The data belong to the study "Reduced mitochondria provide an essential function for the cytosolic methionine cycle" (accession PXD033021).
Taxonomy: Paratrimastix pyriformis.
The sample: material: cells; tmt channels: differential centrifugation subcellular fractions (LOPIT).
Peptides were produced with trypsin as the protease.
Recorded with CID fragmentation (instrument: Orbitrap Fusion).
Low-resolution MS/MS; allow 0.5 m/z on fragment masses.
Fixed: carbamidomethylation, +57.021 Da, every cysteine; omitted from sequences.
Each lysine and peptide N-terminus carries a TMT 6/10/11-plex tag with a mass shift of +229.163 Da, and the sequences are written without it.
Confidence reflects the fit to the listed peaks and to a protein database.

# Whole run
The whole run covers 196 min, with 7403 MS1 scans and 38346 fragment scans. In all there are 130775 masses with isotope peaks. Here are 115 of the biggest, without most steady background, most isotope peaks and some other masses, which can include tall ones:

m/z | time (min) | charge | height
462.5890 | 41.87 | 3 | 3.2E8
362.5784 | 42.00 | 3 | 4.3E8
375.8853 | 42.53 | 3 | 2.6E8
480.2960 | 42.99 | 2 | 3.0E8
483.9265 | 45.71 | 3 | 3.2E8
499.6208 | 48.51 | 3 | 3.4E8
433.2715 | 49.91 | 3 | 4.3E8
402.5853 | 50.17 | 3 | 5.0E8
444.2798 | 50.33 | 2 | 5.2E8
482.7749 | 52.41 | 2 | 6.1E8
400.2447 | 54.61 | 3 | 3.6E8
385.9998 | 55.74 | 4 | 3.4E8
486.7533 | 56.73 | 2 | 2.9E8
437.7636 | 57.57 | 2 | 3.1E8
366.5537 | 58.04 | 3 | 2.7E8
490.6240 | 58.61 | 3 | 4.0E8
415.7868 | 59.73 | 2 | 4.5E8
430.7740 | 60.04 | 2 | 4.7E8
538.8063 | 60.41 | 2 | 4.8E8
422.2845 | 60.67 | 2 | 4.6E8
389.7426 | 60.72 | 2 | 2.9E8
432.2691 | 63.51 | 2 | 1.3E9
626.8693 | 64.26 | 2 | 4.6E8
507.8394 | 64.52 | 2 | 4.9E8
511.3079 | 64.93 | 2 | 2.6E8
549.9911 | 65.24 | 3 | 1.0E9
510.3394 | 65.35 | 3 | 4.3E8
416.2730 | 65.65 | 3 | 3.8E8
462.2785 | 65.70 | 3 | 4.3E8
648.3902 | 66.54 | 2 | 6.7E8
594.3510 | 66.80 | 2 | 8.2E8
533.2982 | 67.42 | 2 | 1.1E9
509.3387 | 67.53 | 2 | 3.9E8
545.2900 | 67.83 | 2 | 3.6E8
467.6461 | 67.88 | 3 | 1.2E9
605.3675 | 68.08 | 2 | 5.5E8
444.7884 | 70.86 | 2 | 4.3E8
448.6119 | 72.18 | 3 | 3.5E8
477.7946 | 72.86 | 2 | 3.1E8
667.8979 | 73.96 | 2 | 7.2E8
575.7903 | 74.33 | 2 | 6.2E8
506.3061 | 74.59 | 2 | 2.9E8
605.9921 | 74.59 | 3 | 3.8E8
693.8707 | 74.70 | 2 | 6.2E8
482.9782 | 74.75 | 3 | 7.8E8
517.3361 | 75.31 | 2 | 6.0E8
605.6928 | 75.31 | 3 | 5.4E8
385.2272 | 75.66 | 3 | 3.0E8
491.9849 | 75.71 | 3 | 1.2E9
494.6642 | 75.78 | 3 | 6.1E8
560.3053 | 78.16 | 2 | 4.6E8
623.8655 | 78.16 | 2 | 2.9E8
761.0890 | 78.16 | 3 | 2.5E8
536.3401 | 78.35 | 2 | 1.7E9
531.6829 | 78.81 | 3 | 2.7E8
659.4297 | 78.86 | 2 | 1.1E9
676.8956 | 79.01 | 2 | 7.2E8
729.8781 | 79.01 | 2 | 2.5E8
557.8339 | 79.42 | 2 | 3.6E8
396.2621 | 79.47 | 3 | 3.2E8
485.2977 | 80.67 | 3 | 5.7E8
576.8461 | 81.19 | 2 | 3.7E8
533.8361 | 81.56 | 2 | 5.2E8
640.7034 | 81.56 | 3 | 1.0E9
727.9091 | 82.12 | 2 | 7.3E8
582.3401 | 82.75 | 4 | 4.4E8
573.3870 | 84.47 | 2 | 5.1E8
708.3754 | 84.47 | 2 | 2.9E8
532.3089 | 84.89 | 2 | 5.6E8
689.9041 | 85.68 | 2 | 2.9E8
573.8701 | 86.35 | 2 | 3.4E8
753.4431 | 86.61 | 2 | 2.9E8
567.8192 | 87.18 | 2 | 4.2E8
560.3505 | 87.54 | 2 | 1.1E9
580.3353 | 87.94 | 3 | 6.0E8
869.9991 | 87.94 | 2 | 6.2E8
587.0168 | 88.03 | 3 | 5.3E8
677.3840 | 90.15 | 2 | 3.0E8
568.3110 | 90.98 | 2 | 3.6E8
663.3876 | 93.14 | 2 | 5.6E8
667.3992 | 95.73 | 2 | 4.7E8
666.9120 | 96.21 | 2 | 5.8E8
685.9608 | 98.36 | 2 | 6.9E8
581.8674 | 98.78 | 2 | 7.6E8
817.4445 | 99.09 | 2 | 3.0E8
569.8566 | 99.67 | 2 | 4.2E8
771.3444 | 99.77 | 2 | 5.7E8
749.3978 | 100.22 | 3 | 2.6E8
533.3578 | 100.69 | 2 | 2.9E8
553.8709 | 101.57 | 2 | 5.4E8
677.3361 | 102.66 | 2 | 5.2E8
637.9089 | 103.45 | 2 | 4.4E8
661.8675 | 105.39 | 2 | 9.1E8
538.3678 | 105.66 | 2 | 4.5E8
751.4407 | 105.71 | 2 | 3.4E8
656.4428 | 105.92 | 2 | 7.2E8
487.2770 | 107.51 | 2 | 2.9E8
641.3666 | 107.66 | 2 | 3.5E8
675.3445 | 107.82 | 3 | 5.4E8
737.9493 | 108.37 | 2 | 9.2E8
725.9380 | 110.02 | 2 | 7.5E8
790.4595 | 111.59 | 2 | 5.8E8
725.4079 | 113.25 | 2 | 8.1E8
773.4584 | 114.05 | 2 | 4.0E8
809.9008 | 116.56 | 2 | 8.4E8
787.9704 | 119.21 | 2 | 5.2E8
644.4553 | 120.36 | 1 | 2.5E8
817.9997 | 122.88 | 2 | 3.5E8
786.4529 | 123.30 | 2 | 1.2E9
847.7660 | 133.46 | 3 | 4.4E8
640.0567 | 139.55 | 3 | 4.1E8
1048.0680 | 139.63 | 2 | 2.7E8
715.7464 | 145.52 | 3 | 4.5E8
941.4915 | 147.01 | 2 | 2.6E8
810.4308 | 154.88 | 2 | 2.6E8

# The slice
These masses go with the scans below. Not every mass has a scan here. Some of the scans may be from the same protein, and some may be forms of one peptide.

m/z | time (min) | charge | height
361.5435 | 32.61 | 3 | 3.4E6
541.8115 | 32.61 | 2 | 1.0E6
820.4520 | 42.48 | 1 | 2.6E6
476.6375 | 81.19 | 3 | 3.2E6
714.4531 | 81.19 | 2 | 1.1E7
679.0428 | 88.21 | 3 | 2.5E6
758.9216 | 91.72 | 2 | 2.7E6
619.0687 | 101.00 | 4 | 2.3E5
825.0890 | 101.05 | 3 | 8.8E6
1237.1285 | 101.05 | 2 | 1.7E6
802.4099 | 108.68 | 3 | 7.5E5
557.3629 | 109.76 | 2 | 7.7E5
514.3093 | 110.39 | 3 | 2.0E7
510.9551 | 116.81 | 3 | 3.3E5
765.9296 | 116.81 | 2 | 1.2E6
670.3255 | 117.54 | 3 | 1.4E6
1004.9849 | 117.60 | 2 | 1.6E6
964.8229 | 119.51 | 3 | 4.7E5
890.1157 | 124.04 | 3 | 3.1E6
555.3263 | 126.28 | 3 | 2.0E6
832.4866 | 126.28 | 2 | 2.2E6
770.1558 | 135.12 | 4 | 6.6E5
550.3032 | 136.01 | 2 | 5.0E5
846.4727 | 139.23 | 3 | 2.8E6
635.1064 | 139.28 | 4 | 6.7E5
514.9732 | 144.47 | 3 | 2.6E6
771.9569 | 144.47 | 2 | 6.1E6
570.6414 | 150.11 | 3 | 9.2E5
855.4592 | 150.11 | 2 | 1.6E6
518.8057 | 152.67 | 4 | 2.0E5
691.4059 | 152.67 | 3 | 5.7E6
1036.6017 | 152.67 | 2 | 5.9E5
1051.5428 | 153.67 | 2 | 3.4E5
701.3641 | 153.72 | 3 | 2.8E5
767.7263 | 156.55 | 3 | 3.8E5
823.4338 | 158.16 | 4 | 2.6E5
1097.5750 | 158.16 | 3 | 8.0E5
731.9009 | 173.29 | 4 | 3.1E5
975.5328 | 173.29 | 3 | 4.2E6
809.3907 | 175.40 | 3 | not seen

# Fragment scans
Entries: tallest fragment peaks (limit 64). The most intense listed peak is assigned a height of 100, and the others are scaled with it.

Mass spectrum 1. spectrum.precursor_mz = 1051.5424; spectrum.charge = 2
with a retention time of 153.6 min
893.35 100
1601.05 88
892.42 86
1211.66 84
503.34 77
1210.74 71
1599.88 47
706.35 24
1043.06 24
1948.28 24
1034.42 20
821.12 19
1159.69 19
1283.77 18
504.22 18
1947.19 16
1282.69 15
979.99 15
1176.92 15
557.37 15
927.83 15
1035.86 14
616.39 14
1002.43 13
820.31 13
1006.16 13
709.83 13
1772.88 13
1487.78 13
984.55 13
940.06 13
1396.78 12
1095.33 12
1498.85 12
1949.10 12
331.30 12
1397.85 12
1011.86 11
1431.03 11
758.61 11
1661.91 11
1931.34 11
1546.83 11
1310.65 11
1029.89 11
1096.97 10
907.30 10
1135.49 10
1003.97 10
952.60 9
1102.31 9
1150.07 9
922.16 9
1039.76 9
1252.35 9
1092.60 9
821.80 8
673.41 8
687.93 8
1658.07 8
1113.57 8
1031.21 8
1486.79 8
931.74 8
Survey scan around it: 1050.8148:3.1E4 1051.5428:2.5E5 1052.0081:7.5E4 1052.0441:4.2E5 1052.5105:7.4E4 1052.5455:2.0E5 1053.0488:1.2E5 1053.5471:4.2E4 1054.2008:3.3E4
Top candidate: TGDLGFFQDGELFITGR
Confidence: 99%
Matched peaks: 706.35 y6, 892.42 y8, 1135.49 y10, 1282.69 y11, 1486.79 y13, 1599.88 y14, 331.30 b1, 503.34 b3, 616.39 b4, 673.41 b5, 820.31 b6, 1210.74 b9, 1396.78 b11, 504.22 b3 13C, 1397.85 b11 13C

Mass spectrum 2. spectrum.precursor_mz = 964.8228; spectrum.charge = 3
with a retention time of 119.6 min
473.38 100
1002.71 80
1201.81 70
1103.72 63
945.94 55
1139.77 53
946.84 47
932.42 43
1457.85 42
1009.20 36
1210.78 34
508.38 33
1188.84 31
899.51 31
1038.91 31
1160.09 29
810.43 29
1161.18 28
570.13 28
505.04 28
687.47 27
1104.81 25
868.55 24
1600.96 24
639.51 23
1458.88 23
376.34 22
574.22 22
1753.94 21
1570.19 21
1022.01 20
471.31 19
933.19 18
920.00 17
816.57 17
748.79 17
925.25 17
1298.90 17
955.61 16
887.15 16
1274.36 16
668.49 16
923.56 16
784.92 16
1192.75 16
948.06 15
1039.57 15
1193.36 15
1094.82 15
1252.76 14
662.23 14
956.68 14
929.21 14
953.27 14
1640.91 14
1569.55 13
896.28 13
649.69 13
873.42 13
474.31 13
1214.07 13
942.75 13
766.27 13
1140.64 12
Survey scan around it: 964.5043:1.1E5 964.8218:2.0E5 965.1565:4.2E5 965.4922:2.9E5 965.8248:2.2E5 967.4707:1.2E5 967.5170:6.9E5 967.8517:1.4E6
Top candidate: YDCPMISTVTGDAIHGEELTPK
Confidence: 99%
Matched peaks: 376.34 y1, 473.38 y2, 687.47 y4, 816.57 y5, 1002.71 y7, 1139.77 y8, 1252.76 y9, 748.79 y12^2+, 942.75 y16^2+, 1193.36 y20^2+, 508.38 b2, 668.49 b3, 1640.91 b13, 1753.94 b14, 1038.91 b17^2+, 1103.72 b18^2+, 1160.09 b19^2+, 1210.78 b20^2+, 1094.82 b18-H2O^2+, 1201.81 b20-H2O^2+, 868.55 b14-H2O^2+ or a5, 945.94 b15^2+ or y6, 474.31 y2 13C, 1140.64 y8 13C

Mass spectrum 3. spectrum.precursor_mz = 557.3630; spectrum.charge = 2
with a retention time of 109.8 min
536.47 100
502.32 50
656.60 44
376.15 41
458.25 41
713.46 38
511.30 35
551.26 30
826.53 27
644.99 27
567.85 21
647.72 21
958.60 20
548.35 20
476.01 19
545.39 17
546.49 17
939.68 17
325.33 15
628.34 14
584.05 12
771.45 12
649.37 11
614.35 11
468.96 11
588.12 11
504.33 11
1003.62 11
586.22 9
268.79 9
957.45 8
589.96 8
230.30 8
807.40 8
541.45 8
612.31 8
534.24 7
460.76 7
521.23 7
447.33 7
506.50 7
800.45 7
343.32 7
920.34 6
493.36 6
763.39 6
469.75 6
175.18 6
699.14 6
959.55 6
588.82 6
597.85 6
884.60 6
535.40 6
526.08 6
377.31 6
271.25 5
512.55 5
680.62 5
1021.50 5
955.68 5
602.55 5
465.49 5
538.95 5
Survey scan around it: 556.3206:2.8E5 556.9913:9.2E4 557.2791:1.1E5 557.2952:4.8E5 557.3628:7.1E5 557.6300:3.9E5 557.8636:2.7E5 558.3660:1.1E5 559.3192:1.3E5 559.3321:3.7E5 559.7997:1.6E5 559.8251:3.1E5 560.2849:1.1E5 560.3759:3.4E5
Top candidate: LDGVVLIR
Confidence: 98%
Matched peaks: 175.18 y1, 656.60 y6, 771.45 y7, 343.32 b1, 458.25 b2, 614.35 b4, 713.46 b5, 826.53 b6, 939.68 b7, 271.25 y2-NH3, 548.35 p-H2O^2+

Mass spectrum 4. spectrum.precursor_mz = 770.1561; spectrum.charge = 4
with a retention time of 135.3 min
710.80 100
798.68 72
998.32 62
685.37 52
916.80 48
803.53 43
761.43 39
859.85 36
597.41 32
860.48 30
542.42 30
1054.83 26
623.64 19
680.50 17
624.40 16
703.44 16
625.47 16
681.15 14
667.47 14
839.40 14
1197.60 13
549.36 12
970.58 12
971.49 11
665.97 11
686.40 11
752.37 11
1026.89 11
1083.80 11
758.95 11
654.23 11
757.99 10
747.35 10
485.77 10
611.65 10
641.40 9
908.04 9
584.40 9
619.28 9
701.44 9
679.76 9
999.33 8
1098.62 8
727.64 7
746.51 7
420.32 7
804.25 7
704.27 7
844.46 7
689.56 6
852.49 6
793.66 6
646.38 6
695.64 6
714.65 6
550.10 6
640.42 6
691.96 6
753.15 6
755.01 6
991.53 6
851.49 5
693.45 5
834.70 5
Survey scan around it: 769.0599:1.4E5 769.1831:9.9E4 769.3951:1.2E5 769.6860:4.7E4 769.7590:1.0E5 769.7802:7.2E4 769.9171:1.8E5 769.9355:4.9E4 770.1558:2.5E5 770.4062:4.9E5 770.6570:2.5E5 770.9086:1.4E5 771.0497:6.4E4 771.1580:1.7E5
Top candidate: LAGLTPGMLYLLNNQPHYPWQHER
Confidence: 99%
Matched peaks: 852.49 y6, 689.56 y10^2+, 746.51 y11^2+, 803.53 y12^2+, 859.85 y13^2+, 916.80 y14^2+, 998.32 y15^2+, 665.97 y15^3+, 1054.83 y16^2+, 703.44 y16^3+, 747.35 y17^3+, 798.68 y19^3+, 584.40 b4, 685.37 b5, 839.40 b7, 970.58 b8, 667.47 b5-H2O, 686.40 b5 13C

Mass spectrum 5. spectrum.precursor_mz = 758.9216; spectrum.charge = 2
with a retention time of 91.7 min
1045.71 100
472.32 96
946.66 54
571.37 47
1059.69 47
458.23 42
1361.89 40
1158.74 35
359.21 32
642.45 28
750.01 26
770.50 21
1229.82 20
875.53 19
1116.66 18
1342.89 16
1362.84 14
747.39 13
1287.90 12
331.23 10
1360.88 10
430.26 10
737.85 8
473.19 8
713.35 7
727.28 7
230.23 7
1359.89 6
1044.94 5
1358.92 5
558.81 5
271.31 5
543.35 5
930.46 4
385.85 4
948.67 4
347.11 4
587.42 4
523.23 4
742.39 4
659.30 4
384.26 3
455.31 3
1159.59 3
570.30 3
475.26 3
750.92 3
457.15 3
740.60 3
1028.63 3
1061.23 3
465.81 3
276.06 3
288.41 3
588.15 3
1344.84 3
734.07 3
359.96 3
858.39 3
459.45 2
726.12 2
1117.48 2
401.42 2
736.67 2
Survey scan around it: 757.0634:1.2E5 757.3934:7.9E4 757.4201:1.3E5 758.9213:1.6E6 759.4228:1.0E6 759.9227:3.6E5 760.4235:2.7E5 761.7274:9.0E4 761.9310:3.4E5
Top candidate: EVIAQCDALIR
Confidence: 99%
Matched peaks: 288.41 y2, 401.42 y3, 472.32 y4, 587.42 y5, 747.39 y6, 875.53 y7, 946.66 y8, 1059.69 y9, 1158.74 y10, 359.21 b1, 458.23 b2, 571.37 b3, 642.45 b4, 770.50 b5, 930.46 b6, 1045.71 b7, 1116.66 b8, 1229.82 b9, 1342.89 b10, 271.31 y2-NH3, 384.26 y3-NH3, 455.31 y4-NH3, 1028.63 b7-NH3, 331.23 a1, 430.26 a2, 543.35 a3, 750.01 p-H2O^2+, 473.19 y4 13C, 1117.48 b8 13C, 1159.59 y10 13C

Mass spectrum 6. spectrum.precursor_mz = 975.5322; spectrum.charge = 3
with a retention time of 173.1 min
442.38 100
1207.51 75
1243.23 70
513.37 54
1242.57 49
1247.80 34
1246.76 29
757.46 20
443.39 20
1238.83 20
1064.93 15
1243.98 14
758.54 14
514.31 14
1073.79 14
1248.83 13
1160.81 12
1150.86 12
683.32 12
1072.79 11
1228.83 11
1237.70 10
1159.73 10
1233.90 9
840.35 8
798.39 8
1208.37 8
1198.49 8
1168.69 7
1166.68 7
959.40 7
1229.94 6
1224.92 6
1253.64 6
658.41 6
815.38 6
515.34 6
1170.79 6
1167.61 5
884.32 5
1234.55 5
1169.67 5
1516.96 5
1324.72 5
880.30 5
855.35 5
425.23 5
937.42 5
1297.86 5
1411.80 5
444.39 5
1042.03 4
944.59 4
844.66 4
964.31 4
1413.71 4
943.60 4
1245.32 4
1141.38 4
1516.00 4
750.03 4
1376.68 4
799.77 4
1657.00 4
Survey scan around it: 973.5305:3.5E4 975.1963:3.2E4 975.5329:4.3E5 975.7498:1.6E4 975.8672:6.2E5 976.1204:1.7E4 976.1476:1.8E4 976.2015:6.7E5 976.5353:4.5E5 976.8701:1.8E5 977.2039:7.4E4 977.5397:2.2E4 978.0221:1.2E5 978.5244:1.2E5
Top candidate: VDTLVSDLSSPTALQEQLDGLAPGLR
Confidence: 99%
Matched peaks: 442.38 y4, 513.37 y5, 683.32 y7, 798.39 y8, 1168.69 y11, 840.35 y16^2+, 658.41 b4, 757.46 b5, 844.66 b6, 1072.79 b8, 1159.73 b9, 1246.76 b10, 1516.00 b13, 943.60 b16^2+, 1242.57 b22^2+, 425.23 y4-NH3, 1228.83 b10-H2O, 443.39 y4 13C, 514.31 y5 13C, 1169.67 y11 13C, 1229.94 b10-H2O 13C

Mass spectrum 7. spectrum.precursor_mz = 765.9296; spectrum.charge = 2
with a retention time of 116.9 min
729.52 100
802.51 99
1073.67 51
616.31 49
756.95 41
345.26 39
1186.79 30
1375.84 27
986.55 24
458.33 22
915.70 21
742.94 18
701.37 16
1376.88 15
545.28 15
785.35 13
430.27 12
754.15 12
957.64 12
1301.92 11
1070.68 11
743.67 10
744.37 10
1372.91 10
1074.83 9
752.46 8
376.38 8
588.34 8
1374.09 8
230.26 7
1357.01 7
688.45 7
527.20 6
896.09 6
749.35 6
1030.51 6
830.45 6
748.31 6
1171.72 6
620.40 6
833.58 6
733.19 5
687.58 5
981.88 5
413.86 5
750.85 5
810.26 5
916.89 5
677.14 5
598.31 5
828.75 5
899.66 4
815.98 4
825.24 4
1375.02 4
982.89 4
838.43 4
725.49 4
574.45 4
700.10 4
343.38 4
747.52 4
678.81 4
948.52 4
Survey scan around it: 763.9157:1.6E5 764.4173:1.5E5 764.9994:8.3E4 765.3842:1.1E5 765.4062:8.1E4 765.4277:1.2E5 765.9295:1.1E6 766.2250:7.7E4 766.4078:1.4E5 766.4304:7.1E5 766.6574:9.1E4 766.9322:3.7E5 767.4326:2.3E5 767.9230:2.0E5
Top candidate: DISALPMLTQGR
Confidence: 99%
Matched peaks: 574.45 y5, 802.51 y7, 915.70 y8, 986.55 y9, 1073.67 y10, 1186.79 y11, 345.26 b1, 458.33 b2, 545.28 b3, 616.31 b4, 729.52 b5, 957.64 b7, 1070.68 b8, 1171.72 b9, 687.58 y6-H2O, 688.45 y6-NH3, 598.31 b4-H2O, 430.27 a2, 588.34 a4, 701.37 a5, 756.95 p-H2O^2+, 916.89 y8 13C, 1074.83 y10 13C

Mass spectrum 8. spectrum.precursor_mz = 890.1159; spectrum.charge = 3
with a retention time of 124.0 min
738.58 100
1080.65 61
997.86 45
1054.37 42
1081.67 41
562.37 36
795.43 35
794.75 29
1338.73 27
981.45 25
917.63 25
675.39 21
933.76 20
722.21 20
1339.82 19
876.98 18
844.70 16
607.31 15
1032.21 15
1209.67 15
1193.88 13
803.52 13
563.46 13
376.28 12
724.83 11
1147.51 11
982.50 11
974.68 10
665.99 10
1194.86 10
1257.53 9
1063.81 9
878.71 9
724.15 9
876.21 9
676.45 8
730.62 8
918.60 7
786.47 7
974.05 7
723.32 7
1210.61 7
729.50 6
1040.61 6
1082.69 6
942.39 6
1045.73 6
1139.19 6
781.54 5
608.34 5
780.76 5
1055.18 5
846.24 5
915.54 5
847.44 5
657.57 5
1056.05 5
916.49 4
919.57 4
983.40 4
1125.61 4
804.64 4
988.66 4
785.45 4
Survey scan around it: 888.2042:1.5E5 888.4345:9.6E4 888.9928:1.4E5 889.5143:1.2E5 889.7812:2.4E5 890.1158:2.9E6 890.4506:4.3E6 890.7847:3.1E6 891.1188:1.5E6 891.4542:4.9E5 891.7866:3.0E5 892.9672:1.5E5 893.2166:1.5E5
Top candidate: YVDDSGDVEEHIYNQIWK
Confidence: 99%
Matched peaks: 376.28 y1, 562.37 y2, 675.39 y3, 803.52 y4, 917.63 y5, 1080.65 y6, 1193.88 y7, 665.99 y8^2+, 730.62 y9^2+, 844.70 y11^2+, 974.05 y14^2+, 607.31 b3, 981.45 b7, 1209.67 b9, 1338.73 b10, 738.58 b11^2+, 933.76 b14^2+, 997.86 b15^2+, 1054.37 b16^2+, 1147.51 b17^2+, 785.45 y4-H2O, 729.50 b11-H2O^2+, 988.66 b15-H2O^2+, 722.21 b4 or y9-NH3^2+, 794.75 b12^2+ or y10^2+, 563.46 y2 13C, 608.34 b3 13C, 676.45 y3 13C, 804.64 y4 13C, 918.60 y5 13C, 982.50 b7 13C, 1081.67 y6 13C, 1194.86 y7 13C, 1210.61 b9 13C, 1339.82 b10 13C

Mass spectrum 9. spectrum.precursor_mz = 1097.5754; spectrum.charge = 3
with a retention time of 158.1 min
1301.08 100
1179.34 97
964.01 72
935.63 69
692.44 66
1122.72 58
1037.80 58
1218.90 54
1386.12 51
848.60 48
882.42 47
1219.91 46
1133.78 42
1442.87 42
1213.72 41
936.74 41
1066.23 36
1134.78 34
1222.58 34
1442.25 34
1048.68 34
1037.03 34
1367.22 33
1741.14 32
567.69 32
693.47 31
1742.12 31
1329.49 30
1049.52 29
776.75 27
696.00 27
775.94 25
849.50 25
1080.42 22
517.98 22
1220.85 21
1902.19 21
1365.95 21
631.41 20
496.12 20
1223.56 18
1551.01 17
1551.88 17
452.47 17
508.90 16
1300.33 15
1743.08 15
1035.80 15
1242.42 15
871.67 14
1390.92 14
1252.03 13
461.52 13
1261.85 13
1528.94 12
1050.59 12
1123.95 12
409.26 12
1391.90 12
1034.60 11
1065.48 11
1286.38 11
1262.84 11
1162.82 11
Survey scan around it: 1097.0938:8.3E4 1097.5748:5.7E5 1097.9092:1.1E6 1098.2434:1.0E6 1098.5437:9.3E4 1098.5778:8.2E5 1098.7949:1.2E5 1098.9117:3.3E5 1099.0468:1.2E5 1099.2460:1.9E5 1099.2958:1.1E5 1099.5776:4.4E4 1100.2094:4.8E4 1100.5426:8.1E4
Top candidate: EHPVGATLVQECPDYFGLLSGVGLLYAR
Confidence: 99%
Matched peaks: 409.26 y3, 848.60 y8, 935.63 y9, 1048.68 y10, 1218.90 y12, 1365.95 y13, 1528.94 y14, 1741.14 y16, 461.52 b7^2+, 1034.60 b8, 517.98 b8^2+, 1133.78 b9, 567.69 b9^2+, 1261.85 b10, 631.41 b10^2+, 1390.92 b11, 696.00 b11^2+, 1551.01 b12, 775.94 b12^2+, 882.42 b14^2+, 1037.03 b16^2+, 1065.48 b17^2+, 1222.58 b20^2+, 1442.25 b25^2+, 692.44 b4 or y6, 1300.33 y24^2+ or b22^2+, 849.50 y8 13C, 936.74 y9 13C, 1134.78 b9 13C, 1219.91 y12 13C, 1262.84 b10 13C, 1391.90 b11 13C, 1551.88 b12 13C, 1742.12 y16 13C

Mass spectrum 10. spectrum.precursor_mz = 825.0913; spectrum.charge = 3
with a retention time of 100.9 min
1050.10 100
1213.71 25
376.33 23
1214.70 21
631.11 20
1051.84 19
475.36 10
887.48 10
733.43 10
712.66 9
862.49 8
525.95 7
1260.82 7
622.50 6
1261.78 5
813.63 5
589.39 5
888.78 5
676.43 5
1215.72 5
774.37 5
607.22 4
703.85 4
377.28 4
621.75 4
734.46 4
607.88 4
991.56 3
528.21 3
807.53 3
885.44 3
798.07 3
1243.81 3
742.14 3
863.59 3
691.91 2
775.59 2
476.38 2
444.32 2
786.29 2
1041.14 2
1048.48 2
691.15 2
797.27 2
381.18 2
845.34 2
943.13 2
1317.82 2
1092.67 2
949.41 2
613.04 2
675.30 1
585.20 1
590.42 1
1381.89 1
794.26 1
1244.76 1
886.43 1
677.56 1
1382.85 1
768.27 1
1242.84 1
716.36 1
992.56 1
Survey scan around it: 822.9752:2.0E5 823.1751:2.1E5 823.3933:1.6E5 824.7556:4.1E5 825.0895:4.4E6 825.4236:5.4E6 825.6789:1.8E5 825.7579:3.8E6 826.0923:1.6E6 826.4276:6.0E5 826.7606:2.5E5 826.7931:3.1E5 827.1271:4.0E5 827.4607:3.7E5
Top candidate: NESDVLYYPATEEGSNVK
Confidence: 99%
Matched peaks: 376.33 y1, 475.36 y2, 589.39 y3, 676.43 y4, 733.43 y5, 862.49 y6, 991.56 y7, 1260.82 y10, 631.11 y10^2+, 712.66 y11^2+, 675.30 b4, 774.37 b5, 887.48 b6, 1213.71 b8, 377.28 y1 13C, 476.38 y2 13C, 590.42 y3 13C, 677.56 y4 13C, 734.46 y5 13C, 863.59 y6 13C, 992.56 y7 13C, 1214.70 b8 13C, 1261.78 y10 13C

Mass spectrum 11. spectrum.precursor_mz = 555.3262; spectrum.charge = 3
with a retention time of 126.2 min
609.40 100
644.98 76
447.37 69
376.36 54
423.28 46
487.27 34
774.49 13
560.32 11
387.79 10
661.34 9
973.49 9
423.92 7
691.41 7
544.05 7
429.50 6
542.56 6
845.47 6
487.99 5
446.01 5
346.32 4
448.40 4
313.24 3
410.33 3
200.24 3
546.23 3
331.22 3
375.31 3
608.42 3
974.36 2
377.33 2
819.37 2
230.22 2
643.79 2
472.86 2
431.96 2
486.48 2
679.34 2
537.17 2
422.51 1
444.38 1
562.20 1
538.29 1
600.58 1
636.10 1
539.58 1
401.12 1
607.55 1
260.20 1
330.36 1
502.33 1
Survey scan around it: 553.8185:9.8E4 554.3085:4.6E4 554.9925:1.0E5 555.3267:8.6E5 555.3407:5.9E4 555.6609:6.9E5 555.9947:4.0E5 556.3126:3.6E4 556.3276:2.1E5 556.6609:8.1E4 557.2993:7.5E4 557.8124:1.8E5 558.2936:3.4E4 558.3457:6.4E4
Top candidate: ACTVLAQMLAK
Confidence: 99%
Matched peaks: 376.36 y1, 447.37 y2, 560.32 y3, 691.41 y4, 346.32 y4^2+, 819.37 y5, 410.33 y5^2+, 446.01 y6^2+, 661.34 b4, 774.49 b5, 387.79 b5^2+, 845.47 b6, 423.28 b6^2+, 973.49 b7, 487.27 b7^2+, 609.40 b9^2+, 644.98 b10^2+, 377.33 y1 13C, 448.40 y2 13C, 974.36 b7 13C

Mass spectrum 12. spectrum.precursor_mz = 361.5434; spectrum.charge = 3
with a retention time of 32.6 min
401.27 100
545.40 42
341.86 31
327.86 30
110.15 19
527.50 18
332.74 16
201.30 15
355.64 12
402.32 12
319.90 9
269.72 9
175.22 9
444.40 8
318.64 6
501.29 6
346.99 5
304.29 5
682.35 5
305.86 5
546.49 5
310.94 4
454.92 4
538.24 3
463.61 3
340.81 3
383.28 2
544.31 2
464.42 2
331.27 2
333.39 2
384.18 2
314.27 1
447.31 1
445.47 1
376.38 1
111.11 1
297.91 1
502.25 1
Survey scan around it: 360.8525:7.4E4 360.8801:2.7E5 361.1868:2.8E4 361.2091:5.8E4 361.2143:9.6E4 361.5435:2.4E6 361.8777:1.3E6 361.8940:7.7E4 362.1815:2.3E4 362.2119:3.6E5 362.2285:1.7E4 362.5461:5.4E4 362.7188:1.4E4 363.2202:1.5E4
Top candidate: TLTHPER
Confidence: 99%
Matched peaks: 175.22 y1, 304.29 y2, 401.27 y3, 201.30 y3^2+, 538.24 y4, 269.72 y4^2+, 331.27 b1, 444.40 b2, 545.40 b3, 682.35 b4, 341.86 b4^2+, 454.92 b6^2+, 383.28 y3-H2O, 332.74 b4-H2O^2+, 355.64 p-H2O^3+, 110.15 immonium H, 402.32 y3 13C, 445.47 b2 13C, 546.49 b3 13C

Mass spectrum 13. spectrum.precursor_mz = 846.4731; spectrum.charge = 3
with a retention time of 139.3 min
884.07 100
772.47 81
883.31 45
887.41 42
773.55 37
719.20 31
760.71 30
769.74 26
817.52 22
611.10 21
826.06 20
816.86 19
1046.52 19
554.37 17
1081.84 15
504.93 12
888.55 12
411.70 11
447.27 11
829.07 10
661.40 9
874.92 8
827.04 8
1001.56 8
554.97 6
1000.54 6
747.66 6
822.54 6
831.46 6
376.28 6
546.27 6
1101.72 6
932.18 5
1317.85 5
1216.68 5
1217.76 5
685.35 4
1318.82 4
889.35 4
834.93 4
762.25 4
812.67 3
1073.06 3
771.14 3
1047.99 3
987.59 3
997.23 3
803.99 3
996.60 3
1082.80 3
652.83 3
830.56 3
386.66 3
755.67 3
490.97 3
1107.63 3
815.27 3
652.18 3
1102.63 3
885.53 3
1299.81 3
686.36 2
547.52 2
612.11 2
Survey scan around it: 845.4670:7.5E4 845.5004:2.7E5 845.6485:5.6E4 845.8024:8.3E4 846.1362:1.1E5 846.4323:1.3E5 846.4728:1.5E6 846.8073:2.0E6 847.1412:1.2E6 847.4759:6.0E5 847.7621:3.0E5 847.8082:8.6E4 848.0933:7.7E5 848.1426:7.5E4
Top candidate: DVAGLHWVLTDTLDPEVAK
Confidence: 99%
Matched peaks: 376.28 y1, 447.27 y2, 546.27 y3, 772.47 y5, 887.41 y6, 1000.54 y7, 1101.72 y8, 1216.68 y9, 1317.85 y10, 685.35 b5, 822.54 b6, 411.70 b6^2+, 504.93 b7^2+, 1107.63 b8, 611.10 b9^2+, 661.40 b10^2+, 719.20 b11^2+, 769.74 b12^2+, 826.06 b13^2+, 883.31 b14^2+, 932.18 b15^2+, 996.60 b16^2+, 1046.52 b17^2+, 1081.84 b18^2+, 760.71 b12-H2O^2+, 816.86 b13-H2O^2+, 554.37 b8^2+ or b4-H2O, 874.92 b14-H2O^2+ or b14-NH3^2+, 773.55 y5 13C, 888.55 y6 13C, 1102.63 y8 13C, 1318.82 y10 13C

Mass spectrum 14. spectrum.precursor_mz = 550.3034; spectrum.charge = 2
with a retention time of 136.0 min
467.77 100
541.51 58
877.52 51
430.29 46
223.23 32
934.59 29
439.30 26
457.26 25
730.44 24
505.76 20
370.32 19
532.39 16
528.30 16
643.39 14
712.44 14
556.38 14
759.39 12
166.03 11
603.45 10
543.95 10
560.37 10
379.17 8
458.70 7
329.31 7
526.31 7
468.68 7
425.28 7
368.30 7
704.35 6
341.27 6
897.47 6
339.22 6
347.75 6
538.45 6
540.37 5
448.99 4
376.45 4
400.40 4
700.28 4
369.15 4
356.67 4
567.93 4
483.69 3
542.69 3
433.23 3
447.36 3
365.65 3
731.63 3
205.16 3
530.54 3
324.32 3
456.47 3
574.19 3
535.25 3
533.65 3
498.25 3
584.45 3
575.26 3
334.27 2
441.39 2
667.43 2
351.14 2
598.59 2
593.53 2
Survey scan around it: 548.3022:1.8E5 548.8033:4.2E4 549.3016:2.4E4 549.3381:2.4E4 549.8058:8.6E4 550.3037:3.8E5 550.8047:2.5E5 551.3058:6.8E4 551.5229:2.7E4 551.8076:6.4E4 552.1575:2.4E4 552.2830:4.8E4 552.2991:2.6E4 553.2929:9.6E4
Top candidate: IGGVSSFGF
Confidence: 99%
Matched peaks: 166.03 y1, 223.23 y2, 370.32 y3, 700.28 y7, 400.40 b2, 556.38 b4, 730.44 b6, 877.52 b7, 934.59 b8, 205.16 y2-H2O, 526.31 y5-H2O, 439.30 b3-H2O, 538.45 b4-H2O, 712.44 b6-H2O, 528.30 a4, 457.26 y4 or b3, 643.39 y6 or b5, 541.51 p-H2O^2+, 731.63 b6 13C

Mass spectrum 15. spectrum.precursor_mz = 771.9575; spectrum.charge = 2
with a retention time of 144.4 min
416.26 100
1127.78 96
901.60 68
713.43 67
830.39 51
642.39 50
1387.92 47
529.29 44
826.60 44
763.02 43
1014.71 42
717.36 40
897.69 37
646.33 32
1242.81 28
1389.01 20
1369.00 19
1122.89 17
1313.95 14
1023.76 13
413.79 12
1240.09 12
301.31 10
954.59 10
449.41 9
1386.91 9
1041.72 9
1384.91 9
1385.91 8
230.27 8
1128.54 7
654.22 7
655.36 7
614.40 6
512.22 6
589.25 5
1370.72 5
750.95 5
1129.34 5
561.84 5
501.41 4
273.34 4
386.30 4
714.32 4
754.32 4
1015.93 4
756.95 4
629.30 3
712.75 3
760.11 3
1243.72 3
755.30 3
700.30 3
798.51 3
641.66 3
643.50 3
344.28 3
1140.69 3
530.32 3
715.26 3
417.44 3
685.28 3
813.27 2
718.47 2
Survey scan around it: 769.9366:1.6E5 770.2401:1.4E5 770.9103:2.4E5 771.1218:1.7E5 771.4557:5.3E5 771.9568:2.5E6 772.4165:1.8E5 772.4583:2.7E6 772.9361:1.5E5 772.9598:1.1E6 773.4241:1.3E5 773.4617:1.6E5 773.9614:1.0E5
Top candidate: ADLLALAGSVVER
Confidence: 99%
Matched peaks: 589.25 y5, 646.33 y6, 717.36 y7, 830.39 y8, 901.60 y9, 1014.71 y10, 1127.78 y11, 1242.81 y12, 301.31 b1, 416.26 b2, 529.29 b3, 642.39 b4, 713.43 b5, 826.60 b6, 897.69 b7, 954.59 b8, 1041.72 b9, 1140.69 b10, 1240.09 b11, 1369.00 b12, 386.30 y3-NH3, 629.30 y6-NH3, 700.30 y7-NH3, 1023.76 b9-H2O, 1122.89 b10-H2O, 273.34 a1, 501.41 a3, 614.40 a4, 798.51 a6, 763.02 p-H2O^2+, 417.44 b2 13C, 530.32 b3 13C, 643.50 b4 13C, 714.32 b5 13C, 718.47 y7 13C, 1243.72 y12 13C

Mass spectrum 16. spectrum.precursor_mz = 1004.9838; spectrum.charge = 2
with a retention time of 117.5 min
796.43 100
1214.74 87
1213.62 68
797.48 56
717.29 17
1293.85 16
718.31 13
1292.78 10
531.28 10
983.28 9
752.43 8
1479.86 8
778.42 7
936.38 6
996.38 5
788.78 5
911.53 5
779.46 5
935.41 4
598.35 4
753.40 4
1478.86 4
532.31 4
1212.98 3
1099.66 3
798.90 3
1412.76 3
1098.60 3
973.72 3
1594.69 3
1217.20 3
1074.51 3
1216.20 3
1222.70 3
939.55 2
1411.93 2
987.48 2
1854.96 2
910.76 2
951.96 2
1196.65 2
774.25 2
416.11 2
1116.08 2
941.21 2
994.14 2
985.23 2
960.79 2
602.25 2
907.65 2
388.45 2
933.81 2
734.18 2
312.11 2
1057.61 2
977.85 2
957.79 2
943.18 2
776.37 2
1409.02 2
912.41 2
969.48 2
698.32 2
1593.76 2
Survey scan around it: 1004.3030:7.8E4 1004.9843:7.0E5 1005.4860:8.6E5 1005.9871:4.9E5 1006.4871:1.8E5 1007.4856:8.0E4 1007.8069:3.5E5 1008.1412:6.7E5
Top candidate: WDADAFYDPTPATPGR
Confidence: 99%
Matched peaks: 598.35 y6, 796.43 y8, 911.53 y9, 1074.51 y10, 1292.78 y12, 1478.86 y14, 416.11 b1, 531.28 b2, 717.29 b4, 935.41 b6, 1098.60 b7, 1213.62 b8, 778.42 y8-H2O, 532.31 b2 13C, 797.48 y8 13C, 912.41 y9 13C

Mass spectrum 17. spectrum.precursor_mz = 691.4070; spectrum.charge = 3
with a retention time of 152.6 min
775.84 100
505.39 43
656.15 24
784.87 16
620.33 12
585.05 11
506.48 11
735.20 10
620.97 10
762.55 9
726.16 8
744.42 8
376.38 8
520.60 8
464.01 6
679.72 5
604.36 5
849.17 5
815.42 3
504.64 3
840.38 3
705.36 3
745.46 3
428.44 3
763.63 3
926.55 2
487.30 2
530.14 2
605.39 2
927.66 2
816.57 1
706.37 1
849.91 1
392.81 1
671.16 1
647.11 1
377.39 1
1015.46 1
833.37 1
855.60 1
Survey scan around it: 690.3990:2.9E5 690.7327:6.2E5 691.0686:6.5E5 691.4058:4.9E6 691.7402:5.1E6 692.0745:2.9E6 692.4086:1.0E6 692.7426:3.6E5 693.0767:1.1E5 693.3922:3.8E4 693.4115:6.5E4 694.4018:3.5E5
Top candidate: AEQLIAALEAAGTVEK
Confidence: 99%
Matched peaks: 376.38 y1, 505.39 y2, 604.36 y3, 705.36 y4, 762.55 y5, 520.60 b8^2+, 585.05 b9^2+, 620.33 b10^2+, 656.15 b11^2+, 735.20 b13^2+, 784.87 b14^2+, 849.17 b15^2+, 744.42 y5-H2O, 815.42 y6-H2O, 726.16 b13-H2O^2+, 775.84 b14-H2O^2+, 377.39 y1 13C, 506.48 y2 13C, 605.39 y3 13C, 706.37 y4 13C, 763.63 y5 13C, 816.57 y6-H2O 13C

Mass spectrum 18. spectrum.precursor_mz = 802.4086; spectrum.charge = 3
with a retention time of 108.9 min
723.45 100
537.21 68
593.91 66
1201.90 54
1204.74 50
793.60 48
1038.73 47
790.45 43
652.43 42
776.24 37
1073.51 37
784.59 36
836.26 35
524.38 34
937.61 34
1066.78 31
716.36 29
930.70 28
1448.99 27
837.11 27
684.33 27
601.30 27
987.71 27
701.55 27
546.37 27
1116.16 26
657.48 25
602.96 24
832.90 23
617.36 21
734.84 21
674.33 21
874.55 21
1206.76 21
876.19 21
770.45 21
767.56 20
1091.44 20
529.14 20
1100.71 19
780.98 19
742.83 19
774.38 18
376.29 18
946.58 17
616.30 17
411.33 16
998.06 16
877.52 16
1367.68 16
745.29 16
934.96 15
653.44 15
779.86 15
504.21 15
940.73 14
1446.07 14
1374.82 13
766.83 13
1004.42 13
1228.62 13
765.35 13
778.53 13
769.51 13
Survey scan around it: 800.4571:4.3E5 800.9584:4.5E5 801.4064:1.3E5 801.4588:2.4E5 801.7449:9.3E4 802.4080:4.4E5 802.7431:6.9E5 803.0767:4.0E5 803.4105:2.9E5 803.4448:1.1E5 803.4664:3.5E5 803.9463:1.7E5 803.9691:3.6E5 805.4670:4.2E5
Top candidate: EQNDCQSIYTTLAQLHVR
Confidence: 99%
Matched peaks: 411.33 y3, 524.38 y4, 652.43 y5, 723.45 y6, 937.61 y8, 1038.73 y9, 1201.90 y10, 701.55 y12^2+, 765.35 y13^2+, 716.36 b4, 1004.42 b6, 1091.44 b7, 1367.68 b9, 684.33 b9^2+, 734.84 b10^2+, 877.52 b13^2+, 998.06 b15^2+, 1066.78 b16^2+, 1116.16 b17^2+, 1073.51 b7-H2O, 832.90 b12-H2O^2+, 601.30 b3 or y10^2+, 653.44 y5 13C

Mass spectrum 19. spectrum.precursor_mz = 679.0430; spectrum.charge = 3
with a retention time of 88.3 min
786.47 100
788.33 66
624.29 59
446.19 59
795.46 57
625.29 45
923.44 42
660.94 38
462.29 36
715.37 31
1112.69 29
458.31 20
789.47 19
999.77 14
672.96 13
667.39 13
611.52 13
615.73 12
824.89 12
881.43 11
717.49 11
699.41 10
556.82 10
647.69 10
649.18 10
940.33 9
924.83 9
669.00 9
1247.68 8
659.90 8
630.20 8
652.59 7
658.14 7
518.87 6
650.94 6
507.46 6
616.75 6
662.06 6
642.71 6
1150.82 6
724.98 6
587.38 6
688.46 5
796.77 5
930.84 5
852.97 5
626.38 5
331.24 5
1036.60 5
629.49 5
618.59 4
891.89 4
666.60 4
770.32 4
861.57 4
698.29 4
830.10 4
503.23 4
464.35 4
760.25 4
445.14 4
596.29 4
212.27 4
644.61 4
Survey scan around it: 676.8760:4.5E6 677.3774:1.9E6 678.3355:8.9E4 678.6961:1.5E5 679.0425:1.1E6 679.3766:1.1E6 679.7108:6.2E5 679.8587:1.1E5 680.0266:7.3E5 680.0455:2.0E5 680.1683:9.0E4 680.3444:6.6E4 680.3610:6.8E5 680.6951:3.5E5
Top candidate: TN(deam)GLTAPNIHAQEALVR
Confidence: 98%
Matched peaks: 458.31 y4, 587.38 y5, 715.37 y6, 786.47 y7, 923.44 y8, 462.29 y8^2+, 1036.60 y9, 518.87 y9^2+, 1150.82 y10, 1247.68 y11, 624.29 y11^2+, 659.90 y12^2+, 795.46 y15^2+, 852.97 y16^2+, 331.24 b1, 446.19 b2, 503.23 b3, 717.49 b5, 788.33 b6, 999.77 b8, 1112.69 b9, 556.82 b9^2+, 660.94 b11^2+, 724.98 b12^2+, 824.89 b14^2+, 881.43 b15^2+, 698.29 y6-NH3, 699.41 b5-H2O, 672.96 p-H2O^3+

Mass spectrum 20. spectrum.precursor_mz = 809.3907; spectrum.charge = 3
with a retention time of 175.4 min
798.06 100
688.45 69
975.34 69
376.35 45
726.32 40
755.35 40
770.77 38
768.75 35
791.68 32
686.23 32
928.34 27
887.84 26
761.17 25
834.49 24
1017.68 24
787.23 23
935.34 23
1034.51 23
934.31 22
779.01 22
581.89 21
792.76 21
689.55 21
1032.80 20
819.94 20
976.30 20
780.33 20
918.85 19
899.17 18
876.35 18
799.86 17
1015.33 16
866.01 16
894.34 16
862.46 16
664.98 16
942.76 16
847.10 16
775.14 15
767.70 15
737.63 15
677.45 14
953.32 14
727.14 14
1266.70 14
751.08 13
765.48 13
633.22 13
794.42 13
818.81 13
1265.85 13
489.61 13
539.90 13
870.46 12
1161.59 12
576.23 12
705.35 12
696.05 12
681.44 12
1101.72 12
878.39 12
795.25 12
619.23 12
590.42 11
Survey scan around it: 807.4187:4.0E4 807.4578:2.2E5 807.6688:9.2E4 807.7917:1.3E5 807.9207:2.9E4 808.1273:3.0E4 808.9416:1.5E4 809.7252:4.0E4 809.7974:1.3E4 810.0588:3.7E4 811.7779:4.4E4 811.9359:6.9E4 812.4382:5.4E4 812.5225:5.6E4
Top candidate: DVDLFDPSFWGMTPVEADR
Confidence: 90%
Matched peaks: 686.23 y6, 787.23 y7, 975.34 y9, 1161.59 y10, 633.22 b9^2+, 726.32 b10^2+, 755.35 b11^2+, 934.31 b6 or y16^2+, 976.30 y9 13C

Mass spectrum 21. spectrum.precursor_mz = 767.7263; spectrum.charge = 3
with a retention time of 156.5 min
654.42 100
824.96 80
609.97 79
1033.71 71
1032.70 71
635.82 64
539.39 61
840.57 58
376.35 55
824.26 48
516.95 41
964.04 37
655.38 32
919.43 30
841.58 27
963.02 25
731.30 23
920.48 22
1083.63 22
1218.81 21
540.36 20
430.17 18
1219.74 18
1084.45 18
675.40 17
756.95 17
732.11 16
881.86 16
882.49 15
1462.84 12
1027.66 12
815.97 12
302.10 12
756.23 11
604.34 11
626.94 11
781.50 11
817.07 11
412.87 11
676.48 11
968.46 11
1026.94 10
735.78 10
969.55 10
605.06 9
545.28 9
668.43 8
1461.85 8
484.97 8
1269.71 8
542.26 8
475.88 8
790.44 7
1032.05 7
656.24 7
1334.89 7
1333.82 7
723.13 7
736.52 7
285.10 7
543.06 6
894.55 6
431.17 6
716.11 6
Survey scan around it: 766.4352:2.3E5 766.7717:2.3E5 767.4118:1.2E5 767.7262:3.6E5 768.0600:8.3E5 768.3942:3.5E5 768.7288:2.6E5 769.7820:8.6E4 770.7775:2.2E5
Top candidate: GGFLADEIWDQWDYK
Confidence: 99%
Matched peaks: 376.35 y1, 539.39 y2, 654.42 y3, 840.57 y4, 968.46 y5, 484.97 y5^2+, 1083.63 y6, 542.26 y6^2+, 1269.71 y7, 604.34 b4, 675.40 b5, 790.44 b6, 919.43 b7, 1032.70 b8, 516.95 b8^2+, 1218.81 b9, 609.97 b9^2+, 1333.82 b10, 1461.85 b11, 731.30 b11^2+, 824.26 b12^2+, 881.86 b13^2+, 540.36 y2 13C, 655.38 y3 13C, 841.58 y4 13C, 920.48 b7 13C, 1084.45 y6 13C, 1219.74 b9 13C, 1334.89 b10 13C

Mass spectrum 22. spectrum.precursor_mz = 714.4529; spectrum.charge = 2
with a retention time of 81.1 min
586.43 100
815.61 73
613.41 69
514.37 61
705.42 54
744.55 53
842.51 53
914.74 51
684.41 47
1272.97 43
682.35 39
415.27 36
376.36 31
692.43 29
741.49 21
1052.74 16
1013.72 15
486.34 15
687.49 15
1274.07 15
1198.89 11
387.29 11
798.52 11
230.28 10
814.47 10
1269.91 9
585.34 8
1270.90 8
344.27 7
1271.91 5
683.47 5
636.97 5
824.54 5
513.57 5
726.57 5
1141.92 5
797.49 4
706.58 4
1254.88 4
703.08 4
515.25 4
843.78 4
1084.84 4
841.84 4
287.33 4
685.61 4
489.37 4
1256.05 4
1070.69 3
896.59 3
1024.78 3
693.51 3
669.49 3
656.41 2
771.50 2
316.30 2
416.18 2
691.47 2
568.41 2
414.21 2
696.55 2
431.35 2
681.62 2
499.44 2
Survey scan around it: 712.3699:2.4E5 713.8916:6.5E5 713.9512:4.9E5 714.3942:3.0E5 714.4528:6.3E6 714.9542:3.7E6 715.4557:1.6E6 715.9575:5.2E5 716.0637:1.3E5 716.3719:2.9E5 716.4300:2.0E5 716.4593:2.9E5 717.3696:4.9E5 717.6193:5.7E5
Top candidate: GGAVVAGTPLK
Confidence: 99%
Matched peaks: 376.36 y1, 489.37 y2, 586.43 y3, 687.49 y4, 744.55 y5, 815.61 y6, 914.74 y7, 1013.72 y8, 1084.84 y9, 287.33 b1, 344.27 b2, 415.27 b3, 514.37 b4, 613.41 b5, 684.41 b6, 741.49 b7, 842.51 b8, 1052.74 b10, 568.41 y3-H2O, 669.49 y4-H2O, 726.57 y5-H2O, 797.49 y6-H2O, 798.52 y6-NH3, 896.59 y7-H2O, 824.54 b8-H2O, 316.30 a2, 387.29 a3, 486.34 a4, 585.34 a5, 656.41 a6, 814.47 a8, 1024.78 a10, 705.42 p-H2O^2+, 416.18 b3 13C, 515.25 b4 13C, 685.61 b6 13C

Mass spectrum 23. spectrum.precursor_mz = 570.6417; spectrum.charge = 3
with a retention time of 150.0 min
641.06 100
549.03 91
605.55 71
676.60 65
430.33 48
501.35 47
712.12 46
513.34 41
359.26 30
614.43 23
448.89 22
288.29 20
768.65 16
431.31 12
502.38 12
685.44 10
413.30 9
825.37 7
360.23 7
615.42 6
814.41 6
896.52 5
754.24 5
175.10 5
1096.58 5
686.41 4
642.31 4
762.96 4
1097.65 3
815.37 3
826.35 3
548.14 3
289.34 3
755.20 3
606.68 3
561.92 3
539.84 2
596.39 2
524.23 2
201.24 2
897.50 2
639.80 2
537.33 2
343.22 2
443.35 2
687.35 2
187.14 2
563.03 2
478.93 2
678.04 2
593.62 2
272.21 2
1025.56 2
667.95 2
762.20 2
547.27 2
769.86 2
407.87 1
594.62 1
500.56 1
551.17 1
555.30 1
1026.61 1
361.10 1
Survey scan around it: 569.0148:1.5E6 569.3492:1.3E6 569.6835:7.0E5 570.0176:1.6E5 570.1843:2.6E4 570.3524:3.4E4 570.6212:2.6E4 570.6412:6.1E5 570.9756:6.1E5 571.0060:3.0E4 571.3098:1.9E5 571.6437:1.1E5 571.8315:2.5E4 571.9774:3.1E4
Top candidate: YMTEAAEALAAALR
Confidence: 99%
Matched peaks: 175.10 y1, 288.29 y2, 359.26 y3, 430.33 y4, 501.35 y5, 614.43 y6, 685.44 y7, 814.41 y8, 524.23 b2, 754.24 b4, 825.37 b5, 896.52 b6, 448.89 b6^2+, 513.34 b7^2+, 1096.58 b8, 549.03 b8^2+, 605.55 b9^2+, 641.06 b10^2+, 676.60 b11^2+, 712.12 b12^2+, 768.65 b13^2+, 539.84 b8-H2O^2+, 413.30 y4-NH3 or b5^2+, 360.23 y3 13C, 431.31 y4 13C, 502.38 y5 13C, 615.42 y6 13C, 686.41 y7 13C, 755.20 b4 13C, 815.37 y8 13C, 826.35 b5 13C, 897.50 b6 13C, 1097.65 b8 13C

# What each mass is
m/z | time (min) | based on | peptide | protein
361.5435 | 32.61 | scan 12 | TLTHPER | 6-deoxyerythronolide-B synthase EryA1 (A0ABQ8UUU9)
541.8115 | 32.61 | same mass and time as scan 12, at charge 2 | TLTHPER | 6-deoxyerythronolide-B synthase EryA1 (A0ABQ8UUU9)
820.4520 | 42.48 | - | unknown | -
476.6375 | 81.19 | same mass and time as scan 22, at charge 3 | GGAVVAGTPLK | 6-deoxyerythronolide-B synthase EryA1 (A0ABQ8UUU9)
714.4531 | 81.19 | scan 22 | GGAVVAGTPLK | 6-deoxyerythronolide-B synthase EryA1 (A0ABQ8UUU9)
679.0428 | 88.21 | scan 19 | TN(deam)GLTAPNIHAQEALVR | 6-deoxyerythronolide-B synthase EryA1 (A0ABQ8UUU9)
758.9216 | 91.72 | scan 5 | EVIAQCDALIR | 6-deoxyerythronolide-B synthase EryA1 (A0ABQ8UUU9)
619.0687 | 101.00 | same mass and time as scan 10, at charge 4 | NESDVLYYPATEEGSNVK | 6-deoxyerythronolide-B synthase EryA1 (A0ABQ8UUU9)
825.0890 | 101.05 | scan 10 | NESDVLYYPATEEGSNVK | 6-deoxyerythronolide-B synthase EryA1 (A0ABQ8UUU9)
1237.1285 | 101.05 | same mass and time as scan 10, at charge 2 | NESDVLYYPATEEGSNVK | 6-deoxyerythronolide-B synthase EryA1 (A0ABQ8UUU9)
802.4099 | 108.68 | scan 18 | EQNDCQSIYTTLAQLHVR | 6-deoxyerythronolide-B synthase EryA1 (A0ABQ8UUU9)
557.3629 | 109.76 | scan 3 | LDGVVLIR | 6-deoxyerythronolide-B synthase EryA1 (A0ABQ8UUU9)
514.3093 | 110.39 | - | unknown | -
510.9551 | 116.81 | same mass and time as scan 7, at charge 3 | DISALPMLTQGR | 6-deoxyerythronolide-B synthase EryA1 (A0ABQ8UUU9)
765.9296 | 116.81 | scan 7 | DISALPMLTQGR | 6-deoxyerythronolide-B synthase EryA1 (A0ABQ8UUU9)
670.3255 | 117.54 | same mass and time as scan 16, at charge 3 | WDADAFYDPTPATPGR | 6-deoxyerythronolide-B synthase EryA1 (A0ABQ8UUU9)
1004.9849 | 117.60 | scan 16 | WDADAFYDPTPATPGR | 6-deoxyerythronolide-B synthase EryA1 (A0ABQ8UUU9)
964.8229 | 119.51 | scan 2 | YDCPMISTVTGDAIHGEELTPK | 6-deoxyerythronolide-B synthase EryA1 (A0ABQ8UUU9)
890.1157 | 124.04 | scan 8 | YVDDSGDVEEHIYNQIWK | 6-deoxyerythronolide-B synthase EryA1 (A0ABQ8UUU9)
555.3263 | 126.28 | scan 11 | ACTVLAQMLAK | 6-deoxyerythronolide-B synthase EryA1 (A0ABQ8UUU9)
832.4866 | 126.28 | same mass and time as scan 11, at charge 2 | ACTVLAQMLAK | 6-deoxyerythronolide-B synthase EryA1 (A0ABQ8UUU9)
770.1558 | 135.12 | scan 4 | LAGLTPGMLYLLNNQPHYPWQHER | 6-deoxyerythronolide-B synthase EryA1 (A0ABQ8UUU9)
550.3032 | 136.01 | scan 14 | IGGVSSFGF | 6-deoxyerythronolide-B synthase EryA1 (A0ABQ8UUU9)
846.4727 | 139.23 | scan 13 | DVAGLHWVLTDTLDPEVAK | 6-deoxyerythronolide-B synthase EryA1 (A0ABQ8UUU9)
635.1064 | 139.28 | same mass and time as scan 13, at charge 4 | DVAGLHWVLTDTLDPEVAK | 6-deoxyerythronolide-B synthase EryA1 (A0ABQ8UUU9)
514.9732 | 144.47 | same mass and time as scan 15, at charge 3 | ADLLALAGSVVER | 6-deoxyerythronolide-B synthase EryA1 (A0ABQ8UUU9)
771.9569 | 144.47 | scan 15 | ADLLALAGSVVER | 6-deoxyerythronolide-B synthase EryA1 (A0ABQ8UUU9)
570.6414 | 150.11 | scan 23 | YMTEAAEALAAALR | 6-deoxyerythronolide-B synthase EryA1 (A0ABQ8UUU9)
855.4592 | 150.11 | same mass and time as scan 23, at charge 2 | YMTEAAEALAAALR | 6-deoxyerythronolide-B synthase EryA1 (A0ABQ8UUU9)
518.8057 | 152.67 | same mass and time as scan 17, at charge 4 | AEQLIAALEAAGTVEK | 6-deoxyerythronolide-B synthase EryA1 (A0ABQ8UUU9)
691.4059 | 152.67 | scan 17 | AEQLIAALEAAGTVEK | 6-deoxyerythronolide-B synthase EryA1 (A0ABQ8UUU9)
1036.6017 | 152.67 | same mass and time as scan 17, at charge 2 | AEQLIAALEAAGTVEK | 6-deoxyerythronolide-B synthase EryA1 (A0ABQ8UUU9)
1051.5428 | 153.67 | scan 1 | TGDLGFFQDGELFITGR | 6-deoxyerythronolide-B synthase EryA1 (A0ABQ8UUU9)
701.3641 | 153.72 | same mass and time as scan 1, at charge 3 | TGDLGFFQDGELFITGR | 6-deoxyerythronolide-B synthase EryA1 (A0ABQ8UUU9)
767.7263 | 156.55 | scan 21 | GGFLADEIWDQWDYK | 6-deoxyerythronolide-B synthase EryA1 (A0ABQ8UUU9)
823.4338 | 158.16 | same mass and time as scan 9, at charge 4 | EHPVGATLVQECPDYFGLLSGVGLLYAR | 6-deoxyerythronolide-B synthase EryA1 (A0ABQ8UUU9)
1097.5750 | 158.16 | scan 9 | EHPVGATLVQECPDYFGLLSGVGLLYAR | 6-deoxyerythronolide-B synthase EryA1 (A0ABQ8UUU9)
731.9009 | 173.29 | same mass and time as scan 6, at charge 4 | VDTLVSDLSSPTALQEQLDGLAPGLR | 6-deoxyerythronolide-B synthase EryA1 (A0ABQ8UUU9)
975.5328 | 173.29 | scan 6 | VDTLVSDLSSPTALQEQLDGLAPGLR | 6-deoxyerythronolide-B synthase EryA1 (A0ABQ8UUU9)
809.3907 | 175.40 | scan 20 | DVDLFDPSFWGMTPVEADR | 6-deoxyerythronolide-B synthase EryA1 (A0ABQ8UUU9)

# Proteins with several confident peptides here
- Scans 1, 2, 3, 4, 5, 6, 7, 8, 9, 10, 11, 12, 13, 14, 15, 16, 17, 18, 19, 20, 21, 22 and 23: 23 peptides of 6-deoxyerythronolide-B synthase EryA1 (PAPYR_2110, A0ABQ8UUU9). These scans cover residues 152-170, 371-388, 449-465, 546-553, 777-792, 798-812, 1092-1108, 1240-1248, 1335-1341, 1371-1381, 1614-1635, 1703-1720, 1737-1760, 1829-1841, 2108-2133, 2260-2270, 2494-2512, 3011-3021, 3129-3144, 3194-3207, 3295-3322, 3390-3401 and 3732-3749 of its 6229 residues.